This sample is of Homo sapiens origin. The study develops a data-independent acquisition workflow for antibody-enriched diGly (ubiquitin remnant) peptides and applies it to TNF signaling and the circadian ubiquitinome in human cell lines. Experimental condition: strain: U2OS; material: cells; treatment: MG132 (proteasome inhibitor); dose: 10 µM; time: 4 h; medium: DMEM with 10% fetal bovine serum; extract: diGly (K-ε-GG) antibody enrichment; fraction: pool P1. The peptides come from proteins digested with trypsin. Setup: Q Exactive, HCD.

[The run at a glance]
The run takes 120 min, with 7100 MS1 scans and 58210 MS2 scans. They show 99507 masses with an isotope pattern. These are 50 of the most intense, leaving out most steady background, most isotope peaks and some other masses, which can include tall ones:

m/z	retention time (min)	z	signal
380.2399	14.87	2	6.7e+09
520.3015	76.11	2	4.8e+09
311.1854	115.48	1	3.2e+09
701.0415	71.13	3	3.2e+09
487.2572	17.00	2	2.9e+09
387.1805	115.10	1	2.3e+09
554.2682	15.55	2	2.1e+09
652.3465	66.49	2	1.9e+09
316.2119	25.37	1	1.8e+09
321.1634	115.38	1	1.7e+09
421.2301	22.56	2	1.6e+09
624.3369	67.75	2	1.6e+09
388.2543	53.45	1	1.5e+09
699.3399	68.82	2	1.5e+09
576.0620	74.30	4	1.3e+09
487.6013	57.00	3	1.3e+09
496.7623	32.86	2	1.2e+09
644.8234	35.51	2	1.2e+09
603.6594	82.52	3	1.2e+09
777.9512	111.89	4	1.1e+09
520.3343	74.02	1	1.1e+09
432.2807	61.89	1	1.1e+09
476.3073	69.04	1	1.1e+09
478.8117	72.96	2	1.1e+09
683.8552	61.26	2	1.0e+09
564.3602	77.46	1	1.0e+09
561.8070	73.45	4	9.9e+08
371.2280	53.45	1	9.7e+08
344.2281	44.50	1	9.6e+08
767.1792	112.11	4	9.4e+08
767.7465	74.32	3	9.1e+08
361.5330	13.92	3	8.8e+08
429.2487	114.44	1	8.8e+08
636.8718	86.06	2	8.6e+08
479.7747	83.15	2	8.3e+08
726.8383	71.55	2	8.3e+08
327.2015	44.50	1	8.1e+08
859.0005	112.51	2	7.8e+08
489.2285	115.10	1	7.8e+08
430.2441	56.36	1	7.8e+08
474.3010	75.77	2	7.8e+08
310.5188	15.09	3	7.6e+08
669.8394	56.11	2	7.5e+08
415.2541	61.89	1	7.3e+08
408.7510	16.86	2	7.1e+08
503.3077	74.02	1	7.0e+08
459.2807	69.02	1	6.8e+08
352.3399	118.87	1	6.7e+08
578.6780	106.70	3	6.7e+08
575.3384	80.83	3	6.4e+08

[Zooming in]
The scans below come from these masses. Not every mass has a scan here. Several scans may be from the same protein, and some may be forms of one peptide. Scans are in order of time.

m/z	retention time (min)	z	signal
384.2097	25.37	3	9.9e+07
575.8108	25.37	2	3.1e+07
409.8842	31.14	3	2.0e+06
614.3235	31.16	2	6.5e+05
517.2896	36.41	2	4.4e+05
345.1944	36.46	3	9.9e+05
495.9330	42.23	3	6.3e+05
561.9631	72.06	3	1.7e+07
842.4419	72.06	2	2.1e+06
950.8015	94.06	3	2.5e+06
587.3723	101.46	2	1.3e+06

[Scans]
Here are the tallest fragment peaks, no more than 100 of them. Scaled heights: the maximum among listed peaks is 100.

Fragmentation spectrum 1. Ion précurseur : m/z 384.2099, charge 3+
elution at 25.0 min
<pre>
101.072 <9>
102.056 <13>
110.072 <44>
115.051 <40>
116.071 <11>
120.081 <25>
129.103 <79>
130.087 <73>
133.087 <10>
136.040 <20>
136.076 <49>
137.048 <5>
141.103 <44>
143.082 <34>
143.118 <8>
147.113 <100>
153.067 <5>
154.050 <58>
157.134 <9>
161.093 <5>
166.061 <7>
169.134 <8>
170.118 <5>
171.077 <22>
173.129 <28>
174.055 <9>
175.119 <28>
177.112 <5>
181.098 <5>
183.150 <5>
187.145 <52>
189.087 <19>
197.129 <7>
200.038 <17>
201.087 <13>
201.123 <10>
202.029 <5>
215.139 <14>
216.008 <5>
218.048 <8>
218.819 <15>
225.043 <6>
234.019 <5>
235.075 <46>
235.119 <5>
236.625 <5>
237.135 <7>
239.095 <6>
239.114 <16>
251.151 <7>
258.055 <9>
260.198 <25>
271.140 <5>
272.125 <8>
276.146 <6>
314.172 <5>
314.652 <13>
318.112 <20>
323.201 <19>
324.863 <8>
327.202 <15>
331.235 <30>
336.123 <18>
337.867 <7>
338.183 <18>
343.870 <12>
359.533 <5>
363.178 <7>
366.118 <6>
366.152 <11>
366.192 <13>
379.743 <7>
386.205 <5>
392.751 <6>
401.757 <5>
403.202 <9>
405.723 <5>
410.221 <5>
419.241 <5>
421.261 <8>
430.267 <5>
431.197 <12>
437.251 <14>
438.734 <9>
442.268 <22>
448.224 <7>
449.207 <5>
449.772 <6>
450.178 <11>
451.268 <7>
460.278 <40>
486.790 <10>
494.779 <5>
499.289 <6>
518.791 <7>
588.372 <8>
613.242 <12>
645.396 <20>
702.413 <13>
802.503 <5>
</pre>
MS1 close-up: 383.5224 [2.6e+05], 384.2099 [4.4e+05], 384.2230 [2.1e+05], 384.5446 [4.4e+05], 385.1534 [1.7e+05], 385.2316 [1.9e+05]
Best hit: SM[+15.9949]TLK[+114.0429]EAIK
Reliability: very high, 99%
Source protein: Proteasome subunit alpha type-5 (PSMA5, P28066)
Fragment matches:
y1	147.113
y1-H2O	129.103
y1-NH3	130.087
b2	235.075
y4	460.278
y3	331.235
y2	260.198
b2-CH4SO	171.077
y4-H2O	442.268
b3-H2O	318.112
b3	336.123
Imm-E	102.056
y5	702.413
b4-H2O	431.197
b3-CH4SO	272.125
y7-H2O^2	449.772
internal-EAI	314.172
b4	449.207
Likely interfering peptide: HTVVVYC[+57.0215]DR/3 at m/z 383.52, with y1 175.119, b2 239.114, b3 338.183, b4 437.251, y3 450.178, y4 613.242

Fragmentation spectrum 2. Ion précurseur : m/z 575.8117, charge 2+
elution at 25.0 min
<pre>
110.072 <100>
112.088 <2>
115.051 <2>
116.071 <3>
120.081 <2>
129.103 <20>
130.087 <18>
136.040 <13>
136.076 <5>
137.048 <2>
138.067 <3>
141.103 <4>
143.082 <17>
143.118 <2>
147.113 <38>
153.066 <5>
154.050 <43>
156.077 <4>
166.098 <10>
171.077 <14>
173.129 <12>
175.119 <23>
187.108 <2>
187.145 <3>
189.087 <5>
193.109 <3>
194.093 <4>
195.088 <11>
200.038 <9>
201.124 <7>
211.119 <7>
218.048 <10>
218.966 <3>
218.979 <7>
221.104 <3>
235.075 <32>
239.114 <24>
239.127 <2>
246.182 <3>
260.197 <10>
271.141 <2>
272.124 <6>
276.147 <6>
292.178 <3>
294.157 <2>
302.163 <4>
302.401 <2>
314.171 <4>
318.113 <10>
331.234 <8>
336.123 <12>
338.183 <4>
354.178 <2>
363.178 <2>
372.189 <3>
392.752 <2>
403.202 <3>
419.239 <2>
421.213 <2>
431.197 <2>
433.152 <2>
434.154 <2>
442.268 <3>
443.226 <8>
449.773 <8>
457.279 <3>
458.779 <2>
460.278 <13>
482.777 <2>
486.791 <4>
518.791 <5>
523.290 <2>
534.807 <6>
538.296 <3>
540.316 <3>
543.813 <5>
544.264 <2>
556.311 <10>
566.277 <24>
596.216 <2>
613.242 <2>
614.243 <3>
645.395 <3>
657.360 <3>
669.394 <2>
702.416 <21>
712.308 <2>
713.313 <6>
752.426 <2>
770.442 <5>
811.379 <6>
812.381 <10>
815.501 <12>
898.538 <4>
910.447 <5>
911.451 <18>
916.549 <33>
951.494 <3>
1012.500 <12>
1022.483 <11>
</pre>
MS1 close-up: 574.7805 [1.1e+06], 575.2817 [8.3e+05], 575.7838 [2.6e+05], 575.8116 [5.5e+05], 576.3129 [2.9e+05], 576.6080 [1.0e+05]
Same neutral mass as scan 1, in a different charge state and at about the same time. Recurring here: that scan's b2, b3, y1, y2, y3, y4 and y5.
Best hit: SM[+15.9949]TLK[+114.0429]EAIK
Reliability: very high, 99%
Source protein: Proteasome subunit alpha type-5 (PSMA5, P28066)
Fragment matches:
y1	147.113
y7	916.549
b2	235.075
y5	702.416
y1-H2O	129.103
y1-NH3	130.087
b2-CH4SO	171.077
y4	460.278
y6	815.501
b3	336.123
b3-H2O	318.113
internal-LK[+114.0429]EA	556.311
y2	260.197
y7-H2O^2	449.773
internal-K[+114.0429]EA	443.226
y3	331.234
b3-CH4SO	272.124
precursor-CH4SO^2	543.813
internal-EAI	314.171
y7-H2O	898.538
y4-H2O	442.268
internal-TLK[+114.0429]	457.279
b4-H2O	431.197
y8-H2O^2	523.290
y7^2	458.779
Likely interfering peptide: HTVVVYC[+57.0215]DR/2 at m/z 574.78, with y1 175.119, b2 239.114, b3 338.183, y4 613.242, y5 712.308, y6 811.379, y7 910.447

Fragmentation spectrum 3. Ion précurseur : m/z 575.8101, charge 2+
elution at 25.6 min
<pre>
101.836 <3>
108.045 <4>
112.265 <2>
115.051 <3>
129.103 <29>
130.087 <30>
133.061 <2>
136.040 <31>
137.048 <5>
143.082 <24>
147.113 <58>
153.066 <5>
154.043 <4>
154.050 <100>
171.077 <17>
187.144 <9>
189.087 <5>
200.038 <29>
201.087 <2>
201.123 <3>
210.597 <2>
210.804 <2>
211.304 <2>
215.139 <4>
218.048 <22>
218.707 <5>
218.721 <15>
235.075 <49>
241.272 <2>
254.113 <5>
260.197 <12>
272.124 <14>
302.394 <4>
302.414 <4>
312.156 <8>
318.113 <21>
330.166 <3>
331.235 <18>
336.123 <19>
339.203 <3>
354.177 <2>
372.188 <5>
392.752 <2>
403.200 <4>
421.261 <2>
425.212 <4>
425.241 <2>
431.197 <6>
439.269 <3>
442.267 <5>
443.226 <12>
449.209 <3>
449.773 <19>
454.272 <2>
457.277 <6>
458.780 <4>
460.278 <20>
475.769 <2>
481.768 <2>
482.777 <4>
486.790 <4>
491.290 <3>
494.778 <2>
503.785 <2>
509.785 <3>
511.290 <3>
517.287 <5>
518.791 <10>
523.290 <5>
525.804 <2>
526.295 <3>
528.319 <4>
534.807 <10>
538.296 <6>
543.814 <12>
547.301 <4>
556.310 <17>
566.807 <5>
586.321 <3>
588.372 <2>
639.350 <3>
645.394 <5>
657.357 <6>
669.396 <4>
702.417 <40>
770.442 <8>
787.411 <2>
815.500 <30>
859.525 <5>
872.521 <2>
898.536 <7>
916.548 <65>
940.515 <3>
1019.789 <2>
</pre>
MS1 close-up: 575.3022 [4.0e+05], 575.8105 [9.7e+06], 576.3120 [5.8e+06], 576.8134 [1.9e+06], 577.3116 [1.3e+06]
The same neutral mass as scan 1, at another charge. Shared peaks include scan 1's b2, b3, b4, y1, y2, y3, y4 and y5.
Best hit: SM[+15.9949]TLK[+114.0429]EAIK
Reliability: very high, 99%
Source protein: Proteasome subunit alpha type-5 (PSMA5, P28066)
Fragment matches:
y7	916.548
y1	147.113
b2	235.075
y5	702.417
y1-NH3	130.087
y6	815.500
y1-H2O	129.103
b3-H2O	318.113
y4	460.278
y7-H2O^2	449.773
b3	336.123
y3	331.235
b2-CH4SO	171.077
internal-LK[+114.0429]EA	556.310
b3-CH4SO	272.124
y2	260.197
precursor-CH4SO^2	543.814
internal-K[+114.0429]EA	443.226
internal-TL-CO	187.144
y7-H2O	898.536
internal-TLK[+114.0429]	457.277
b4-H2O	431.197
internal-K[+114.0429]E	372.188
precursor-H2O^2	566.807
y4-H2O	442.267
y8-H2O^2	523.290
internal-TL	215.139
y7^2	458.780
internal-K[+114.0429]EA-H2O	425.212
internal-TLK[+114.0429]E	586.321
b8-CH4SO	940.515
b4	449.209
internal-TLK[+114.0429]-H2O	439.269
internal-K[+114.0429]E-H2O	354.177
internal-EA	201.087

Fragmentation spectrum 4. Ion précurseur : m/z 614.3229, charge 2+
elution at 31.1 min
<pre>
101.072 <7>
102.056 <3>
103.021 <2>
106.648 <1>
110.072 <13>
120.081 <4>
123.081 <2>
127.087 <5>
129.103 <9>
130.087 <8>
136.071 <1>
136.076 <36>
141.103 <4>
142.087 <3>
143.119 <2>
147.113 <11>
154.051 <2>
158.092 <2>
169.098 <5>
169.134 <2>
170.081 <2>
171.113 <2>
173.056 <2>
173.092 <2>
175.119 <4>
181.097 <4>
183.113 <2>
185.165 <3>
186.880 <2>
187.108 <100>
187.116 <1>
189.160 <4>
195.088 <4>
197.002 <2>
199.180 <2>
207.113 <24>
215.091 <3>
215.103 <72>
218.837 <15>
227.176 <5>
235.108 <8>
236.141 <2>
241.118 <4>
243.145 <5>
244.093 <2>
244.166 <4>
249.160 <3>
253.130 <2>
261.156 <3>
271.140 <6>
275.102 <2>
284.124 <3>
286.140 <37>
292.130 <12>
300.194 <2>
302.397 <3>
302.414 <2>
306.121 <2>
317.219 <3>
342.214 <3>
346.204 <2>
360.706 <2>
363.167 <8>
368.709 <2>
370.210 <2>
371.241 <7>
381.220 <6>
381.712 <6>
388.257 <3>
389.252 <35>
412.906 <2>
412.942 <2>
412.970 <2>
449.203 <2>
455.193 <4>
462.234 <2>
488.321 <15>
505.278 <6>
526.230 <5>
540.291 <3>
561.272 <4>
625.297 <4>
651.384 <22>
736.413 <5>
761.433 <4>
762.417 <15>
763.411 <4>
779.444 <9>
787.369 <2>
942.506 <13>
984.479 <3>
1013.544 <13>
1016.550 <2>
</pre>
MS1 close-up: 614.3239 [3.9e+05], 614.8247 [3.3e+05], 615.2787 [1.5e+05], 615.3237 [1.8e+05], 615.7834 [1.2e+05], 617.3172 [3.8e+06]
Best hit: DVAYQYVK[+114.0429]K
Reliability: very high, 99%
Source protein: Single-stranded DNA-binding protein, mitochondrial (SSBP1, Q04837)
Fragment matches:
a2	187.108
b2	215.103
b3	286.140
Imm-Y	136.076
y2	389.252
internal-AY-CO	207.113
y4	651.384
y5-NH3	762.417
y3	488.321
y6	942.506
y7	1013.544
internal-YQ	292.130
y1	147.113
y5	779.444
y1-H2O	129.103
y1-NH3	130.087
internal-AY	235.108
internal-AYQ	363.167
Imm-Q	101.072
y2-H2O	371.241
internal-YVK[+114.0429]	505.278
y5-NH3^2	381.712
internal-AYQY	526.230
internal-YQY	455.193
internal-VK[+114.0429]	342.214
internal-VA	171.113
internal-VA-CO	143.119
b4	449.203
internal-VAYQ	462.234

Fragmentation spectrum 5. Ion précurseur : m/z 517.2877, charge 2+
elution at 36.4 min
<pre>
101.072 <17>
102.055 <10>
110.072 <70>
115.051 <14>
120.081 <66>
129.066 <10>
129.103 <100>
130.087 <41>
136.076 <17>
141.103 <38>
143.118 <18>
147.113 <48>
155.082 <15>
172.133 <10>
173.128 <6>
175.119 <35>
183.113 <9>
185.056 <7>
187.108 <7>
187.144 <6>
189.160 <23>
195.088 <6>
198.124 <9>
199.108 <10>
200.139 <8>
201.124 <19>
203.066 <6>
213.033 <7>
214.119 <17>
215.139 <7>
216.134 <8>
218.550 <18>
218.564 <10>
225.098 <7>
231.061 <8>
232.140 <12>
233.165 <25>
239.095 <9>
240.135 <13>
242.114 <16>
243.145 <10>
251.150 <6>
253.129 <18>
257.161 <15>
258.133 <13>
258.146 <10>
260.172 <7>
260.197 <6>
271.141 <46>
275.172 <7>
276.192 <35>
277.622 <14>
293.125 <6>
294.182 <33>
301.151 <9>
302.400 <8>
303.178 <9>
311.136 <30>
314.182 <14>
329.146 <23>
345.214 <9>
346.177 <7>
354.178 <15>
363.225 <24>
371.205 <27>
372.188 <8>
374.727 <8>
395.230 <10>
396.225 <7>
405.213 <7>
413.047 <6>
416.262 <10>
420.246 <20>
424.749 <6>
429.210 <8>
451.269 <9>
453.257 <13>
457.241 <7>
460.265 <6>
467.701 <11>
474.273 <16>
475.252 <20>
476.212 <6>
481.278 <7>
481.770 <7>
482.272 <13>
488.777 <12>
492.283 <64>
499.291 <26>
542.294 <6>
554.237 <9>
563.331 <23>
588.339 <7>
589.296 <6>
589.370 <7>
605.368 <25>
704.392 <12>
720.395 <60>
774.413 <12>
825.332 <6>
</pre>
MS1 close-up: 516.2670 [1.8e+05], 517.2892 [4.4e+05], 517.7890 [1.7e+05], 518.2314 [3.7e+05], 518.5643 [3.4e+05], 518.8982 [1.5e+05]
Best hit: AK[+114.0429]DLPTFK
Reliability: very high, 99%
Source protein: Phosphatidylinositol 5-phosphate 4-kinase type-2 beta (PIP4K2B, P78356)
Fragment matches:
y1-H2O	129.103
Imm-F	120.081
y4	492.283
y6	720.395
y1	147.113
y1-NH3	130.087
y2	294.182
y5	605.368
y4-NH3	475.252
y4-H2O	474.273
b2	314.182
y3	395.230
b3	429.210
y7^2	481.770
internal-PTF	346.177
y5-NH3	588.339
b4	542.294

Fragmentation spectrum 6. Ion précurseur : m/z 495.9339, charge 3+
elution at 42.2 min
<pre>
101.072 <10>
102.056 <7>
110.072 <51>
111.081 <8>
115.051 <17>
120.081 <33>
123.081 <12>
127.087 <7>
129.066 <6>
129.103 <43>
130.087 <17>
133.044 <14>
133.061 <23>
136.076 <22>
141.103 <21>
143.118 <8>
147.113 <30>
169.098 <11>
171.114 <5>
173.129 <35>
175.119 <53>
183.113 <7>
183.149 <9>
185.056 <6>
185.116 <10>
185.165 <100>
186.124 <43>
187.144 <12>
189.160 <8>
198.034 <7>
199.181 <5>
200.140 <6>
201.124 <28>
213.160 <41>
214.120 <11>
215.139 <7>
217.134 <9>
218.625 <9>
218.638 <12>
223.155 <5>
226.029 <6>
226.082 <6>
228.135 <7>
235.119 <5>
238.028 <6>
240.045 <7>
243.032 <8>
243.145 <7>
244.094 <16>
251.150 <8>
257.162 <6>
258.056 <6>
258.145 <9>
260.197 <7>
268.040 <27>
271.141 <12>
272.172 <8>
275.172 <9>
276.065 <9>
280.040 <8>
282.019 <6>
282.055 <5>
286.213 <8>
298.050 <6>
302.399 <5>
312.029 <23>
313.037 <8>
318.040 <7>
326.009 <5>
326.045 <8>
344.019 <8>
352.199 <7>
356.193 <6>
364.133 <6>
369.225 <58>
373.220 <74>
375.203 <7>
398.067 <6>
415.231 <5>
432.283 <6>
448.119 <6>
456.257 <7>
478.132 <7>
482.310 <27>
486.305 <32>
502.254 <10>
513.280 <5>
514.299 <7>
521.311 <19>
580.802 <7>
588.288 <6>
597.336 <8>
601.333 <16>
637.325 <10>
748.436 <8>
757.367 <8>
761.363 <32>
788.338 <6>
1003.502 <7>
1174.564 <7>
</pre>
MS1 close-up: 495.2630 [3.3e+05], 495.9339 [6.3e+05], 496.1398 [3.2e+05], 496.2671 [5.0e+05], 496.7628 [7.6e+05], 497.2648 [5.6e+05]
Best hit: VLVGNK[+114.0429]C[+57.0215]DLPTR
Reliability: very high, 99%
Source protein: GTPase NRas (NRAS, P01111)
Fragment matches:
a2	185.165
y3	373.220
y1	175.119
b2	213.160
y4	486.305
y6	761.363
y5	601.333
Imm-C(cam)	133.044
internal-VGN	271.141
y7^2	502.254
y10^2	637.325
y7	1003.502
y9	1174.564
y3-NH3	356.193
internal-VGNK[+114.0429]	513.280

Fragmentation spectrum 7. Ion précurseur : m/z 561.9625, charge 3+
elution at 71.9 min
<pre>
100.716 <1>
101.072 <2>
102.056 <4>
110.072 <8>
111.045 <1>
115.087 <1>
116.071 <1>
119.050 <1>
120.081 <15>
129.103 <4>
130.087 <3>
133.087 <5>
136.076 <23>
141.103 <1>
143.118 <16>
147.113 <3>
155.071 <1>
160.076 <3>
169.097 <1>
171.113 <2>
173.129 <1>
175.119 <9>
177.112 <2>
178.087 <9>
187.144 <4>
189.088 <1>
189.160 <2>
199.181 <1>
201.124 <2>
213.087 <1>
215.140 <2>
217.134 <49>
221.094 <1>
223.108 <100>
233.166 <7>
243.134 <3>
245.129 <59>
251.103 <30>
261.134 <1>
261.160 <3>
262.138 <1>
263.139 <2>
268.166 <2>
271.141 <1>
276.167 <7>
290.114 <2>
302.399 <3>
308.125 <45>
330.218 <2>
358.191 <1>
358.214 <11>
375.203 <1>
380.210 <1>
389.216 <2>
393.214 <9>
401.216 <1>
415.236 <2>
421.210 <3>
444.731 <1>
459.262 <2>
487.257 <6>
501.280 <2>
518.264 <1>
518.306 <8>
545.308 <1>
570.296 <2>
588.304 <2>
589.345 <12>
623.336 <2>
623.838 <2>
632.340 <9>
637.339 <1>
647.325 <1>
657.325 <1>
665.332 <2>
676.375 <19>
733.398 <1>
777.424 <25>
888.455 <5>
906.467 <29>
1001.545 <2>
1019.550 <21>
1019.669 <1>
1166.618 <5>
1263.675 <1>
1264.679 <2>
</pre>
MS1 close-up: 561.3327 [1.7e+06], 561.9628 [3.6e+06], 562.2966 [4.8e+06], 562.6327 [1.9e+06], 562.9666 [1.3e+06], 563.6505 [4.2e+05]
Best hit: SYGIPFIETSAK[+114.0429]TR
Reliability: very high, 99%
Source protein: GTPase NRas (NRAS, P01111) (or a close relative)
Fragment matches:
a2	223.108
internal-PF	245.129
internal-PF-CO	217.134
b3	308.125
b2	251.103
y7	906.467
y6	777.424
Imm-Y	136.076
y8	1019.550
y5	676.375
internal-GI-CO	143.118
Imm-F	120.081
y4	589.345
internal-IPF	358.214
y10^2	632.340
y1	175.119
a4	393.214
y3	518.306
internal-FI-CO	233.166
y2	276.167
internal-PFIE	487.257
y9	1166.618
y7-H2O	888.455
Imm-E	102.056
internal-IE	243.134
internal-FI	261.160
b4	421.210
y3-NH3	501.280
y10-H2O^2 isotope	623.838
b6	665.332
y10-H2O^2	623.336
internal-GI	171.113
y8-H2O	1001.545
internal-GIPF	415.236
internal-IE-CO	215.140
internal-GIP	268.166
internal-PFIET	588.304
y10 isotope	1264.679
b3-H2O	290.114
y6^2	389.216
a6	637.339
internal-SAK[+114.0429]	401.216
internal-TS	189.088
b5	518.264
b6-H2O	647.325
y10	1263.675
internal-YG	221.094
y6-H2O^2	380.210
y7-H2O^2	444.731

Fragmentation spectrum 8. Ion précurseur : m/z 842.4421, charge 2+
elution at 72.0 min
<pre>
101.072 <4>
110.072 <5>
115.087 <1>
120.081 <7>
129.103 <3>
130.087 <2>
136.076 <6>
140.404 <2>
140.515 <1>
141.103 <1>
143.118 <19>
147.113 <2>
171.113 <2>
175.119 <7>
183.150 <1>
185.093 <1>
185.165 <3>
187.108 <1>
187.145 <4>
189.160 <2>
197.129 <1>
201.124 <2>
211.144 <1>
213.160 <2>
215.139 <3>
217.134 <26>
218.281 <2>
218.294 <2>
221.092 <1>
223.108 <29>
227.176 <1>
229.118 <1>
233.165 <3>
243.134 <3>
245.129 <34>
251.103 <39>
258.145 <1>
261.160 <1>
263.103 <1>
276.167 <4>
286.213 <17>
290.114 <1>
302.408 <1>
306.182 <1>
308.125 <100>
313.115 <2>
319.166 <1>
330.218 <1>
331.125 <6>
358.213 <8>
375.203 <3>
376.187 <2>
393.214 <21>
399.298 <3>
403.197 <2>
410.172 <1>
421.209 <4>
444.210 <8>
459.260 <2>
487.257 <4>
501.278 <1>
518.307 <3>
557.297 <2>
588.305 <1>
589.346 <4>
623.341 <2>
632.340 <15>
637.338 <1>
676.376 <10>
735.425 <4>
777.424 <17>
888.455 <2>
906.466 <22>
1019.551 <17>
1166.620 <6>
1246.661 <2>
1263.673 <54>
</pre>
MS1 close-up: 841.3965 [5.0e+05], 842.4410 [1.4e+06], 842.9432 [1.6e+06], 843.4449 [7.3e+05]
Same neutral mass as scan 7, in a different charge state and at about the same time. Recurring here: scan 7's y4, y5, y6, y7, y8, y9, y10 and y10^2.
Best hit: SYGIPFIETSAK[+114.0429]TR
Reliability: very high, 99%
Source protein: GTPase NRas (NRAS, P01111) (or a close relative)
Fragment matches:
b3	308.125
y10	1263.673
b2	251.103
internal-PF	245.129
a2	223.108
internal-PF-CO	217.134
y7	906.466
a4	393.214
internal-GI-CO	143.118
y8	1019.551
y6	777.424
y10^2	632.340
y5	676.376
internal-IPF	358.213
Imm-F	120.081
y1	175.119
Imm-Y	136.076
y9	1166.620
internal-PFIE	487.257
y4	589.346
y2	276.167
b4	421.209
internal-FI-CO	233.165
internal-IE	243.134
internal-IE-CO	215.139
y3	518.307
y7-H2O	888.455
y10-H2O^2	623.341
internal-GI	171.113
b4-H2O	403.197
internal-IP-CO	183.150
internal-IP	211.144
internal-FI	261.160
internal-PFIET	588.305
y3-NH3	501.278
internal-YG	221.092
b3-H2O	290.114

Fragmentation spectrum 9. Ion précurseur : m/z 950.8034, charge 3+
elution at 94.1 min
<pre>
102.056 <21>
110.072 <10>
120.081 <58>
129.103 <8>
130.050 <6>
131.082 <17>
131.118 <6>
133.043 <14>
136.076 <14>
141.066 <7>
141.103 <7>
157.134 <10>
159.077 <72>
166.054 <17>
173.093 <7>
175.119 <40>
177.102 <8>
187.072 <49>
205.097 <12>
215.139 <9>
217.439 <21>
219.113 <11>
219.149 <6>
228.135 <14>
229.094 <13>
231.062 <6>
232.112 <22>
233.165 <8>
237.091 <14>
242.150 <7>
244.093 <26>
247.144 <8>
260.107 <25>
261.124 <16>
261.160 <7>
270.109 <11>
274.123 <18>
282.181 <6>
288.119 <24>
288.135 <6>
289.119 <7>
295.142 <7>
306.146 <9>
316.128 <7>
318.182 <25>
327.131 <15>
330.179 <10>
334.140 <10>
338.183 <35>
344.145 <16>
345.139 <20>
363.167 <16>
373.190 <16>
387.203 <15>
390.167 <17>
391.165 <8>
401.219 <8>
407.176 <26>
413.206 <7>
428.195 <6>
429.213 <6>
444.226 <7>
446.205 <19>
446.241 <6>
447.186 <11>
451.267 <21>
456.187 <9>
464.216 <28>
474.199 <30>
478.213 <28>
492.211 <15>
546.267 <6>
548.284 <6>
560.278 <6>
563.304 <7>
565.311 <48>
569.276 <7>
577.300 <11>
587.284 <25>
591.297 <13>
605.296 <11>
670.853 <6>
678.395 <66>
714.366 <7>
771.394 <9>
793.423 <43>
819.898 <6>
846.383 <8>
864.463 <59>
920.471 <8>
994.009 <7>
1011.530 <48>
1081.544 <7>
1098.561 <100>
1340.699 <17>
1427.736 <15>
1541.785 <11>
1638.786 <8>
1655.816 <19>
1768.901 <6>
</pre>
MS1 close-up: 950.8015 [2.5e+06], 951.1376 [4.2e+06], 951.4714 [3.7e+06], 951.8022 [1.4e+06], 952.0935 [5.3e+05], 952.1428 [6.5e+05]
Best hit: TGEGFLC[+57.0215]VFAINNSK[+114.0429]SFADINLYR
Reliability: very high, 99%
Source protein: GTPase NRas (NRAS, P01111)
Fragment matches:
y9	1098.561
b2	159.077
y5	678.395
y7	864.463
Imm-F	120.081
internal-GE	187.072
y4	565.311
y8	1011.530
y6	793.423
y1	175.119
y2	338.183
b5-H2O	474.199
internal-GFLC[+57.0215]	478.213
a5	464.216
internal-C[+57.0215]VF	407.176
internal-GEG	244.093
b6-H2O	587.284
internal-GFL	318.182
internal-C[+57.0215]V	260.107
b3	288.119
internal-C[+57.0215]V-CO	232.112
y3	451.267
Imm-E	102.056
b4	345.139
y13	1655.816
internal-LC[+57.0215]	274.123
a2	131.082
y10	1340.699
internal-LC[+57.0215]V	373.190
y11	1427.736
b4-H2O	327.131
b5	492.211
internal-IN	228.135
Imm-Y	136.076
Imm-C(cam)	133.043
internal-NN	229.094
internal-GF	205.097
y12	1541.785
internal-FA	219.113
b6	605.296
a6	577.300
b3-H2O	270.109
internal-SK[+114.0429]	330.179
internal-EGF	334.140
y12^2	771.394
internal-SFA	306.146
y15^2	920.471
internal-VF	247.144
internal-GEGF	391.165
internal-GF-CO	177.102
internal-FL-CO	233.165
b8-H2O	846.383
y13-NH3	1638.786
y11^2	714.366
y16^2	994.009
internal-FL	261.160
b2-H2O	141.066
internal-NNS	316.128
y9-NH3	1081.544
internal-SFA-H2O	288.135
internal-VF-CO	219.149
y4-NH3	548.284
y10^2	670.853
internal-FAIN	446.241
y14	1768.901
internal-INNS	429.213
y13-NH3^2	819.898

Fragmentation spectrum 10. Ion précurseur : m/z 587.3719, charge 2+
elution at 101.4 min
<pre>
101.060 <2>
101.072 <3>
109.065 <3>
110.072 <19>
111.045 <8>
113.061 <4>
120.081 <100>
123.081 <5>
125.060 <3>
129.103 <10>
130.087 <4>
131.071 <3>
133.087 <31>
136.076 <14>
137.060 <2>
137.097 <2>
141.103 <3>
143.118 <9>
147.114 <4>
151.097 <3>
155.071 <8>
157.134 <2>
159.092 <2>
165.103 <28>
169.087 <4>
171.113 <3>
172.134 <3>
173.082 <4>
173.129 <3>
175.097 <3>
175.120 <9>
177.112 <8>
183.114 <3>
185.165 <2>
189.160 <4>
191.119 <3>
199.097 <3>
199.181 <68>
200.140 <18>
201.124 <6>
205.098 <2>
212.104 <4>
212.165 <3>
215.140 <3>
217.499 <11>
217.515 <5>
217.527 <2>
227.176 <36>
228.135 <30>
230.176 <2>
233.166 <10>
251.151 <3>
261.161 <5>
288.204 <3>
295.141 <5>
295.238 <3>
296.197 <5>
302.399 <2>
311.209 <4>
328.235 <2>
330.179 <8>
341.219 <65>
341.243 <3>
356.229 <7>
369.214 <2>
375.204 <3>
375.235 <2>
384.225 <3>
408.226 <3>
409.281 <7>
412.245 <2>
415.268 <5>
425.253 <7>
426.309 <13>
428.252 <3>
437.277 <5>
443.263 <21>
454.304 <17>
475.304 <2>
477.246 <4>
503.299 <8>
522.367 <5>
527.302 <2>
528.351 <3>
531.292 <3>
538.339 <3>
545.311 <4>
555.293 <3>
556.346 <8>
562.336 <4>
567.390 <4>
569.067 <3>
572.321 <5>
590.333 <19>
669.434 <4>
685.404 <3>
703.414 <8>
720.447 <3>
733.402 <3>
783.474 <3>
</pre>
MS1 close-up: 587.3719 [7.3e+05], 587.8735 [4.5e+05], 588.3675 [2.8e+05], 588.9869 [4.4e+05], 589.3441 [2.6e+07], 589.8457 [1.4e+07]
Best hit: unknown

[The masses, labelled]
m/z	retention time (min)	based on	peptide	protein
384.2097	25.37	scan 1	SM[+15.9949]TLK[+114.0429]EAIK	PSMA5
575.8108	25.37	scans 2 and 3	SM[+15.9949]TLK[+114.0429]EAIK	PSMA5
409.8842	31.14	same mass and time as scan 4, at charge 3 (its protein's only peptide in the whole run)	DVAYQYVK[+114.0429]K	SSBP1 (rests on one peptide)
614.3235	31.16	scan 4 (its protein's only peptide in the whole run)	DVAYQYVK[+114.0429]K	SSBP1 (rests on one peptide)
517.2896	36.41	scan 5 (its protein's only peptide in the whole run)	AK[+114.0429]DLPTFK	PIP4K2B (rests on one peptide)
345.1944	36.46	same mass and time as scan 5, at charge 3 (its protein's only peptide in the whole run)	AK[+114.0429]DLPTFK	PIP4K2B (rests on one peptide)
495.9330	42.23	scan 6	VLVGNK[+114.0429]C[+57.0215]DLPTR	NRAS
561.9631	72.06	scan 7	SYGIPFIETSAK[+114.0429]TR	NRAS (or a close relative)
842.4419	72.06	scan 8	SYGIPFIETSAK[+114.0429]TR	NRAS (or a close relative)
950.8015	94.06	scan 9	TGEGFLC[+57.0215]VFAINNSK[+114.0429]SFADINLYR	NRAS
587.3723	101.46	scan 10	unassigned	-

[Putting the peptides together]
- Scans 6, 7, 8 and 9: 3 peptides of GTPase NRas (NRAS, P01111). These scans cover residues 74-97, 112-123 and 136-149 of its 189 residues. 1 of the peptides could also come from a close relative.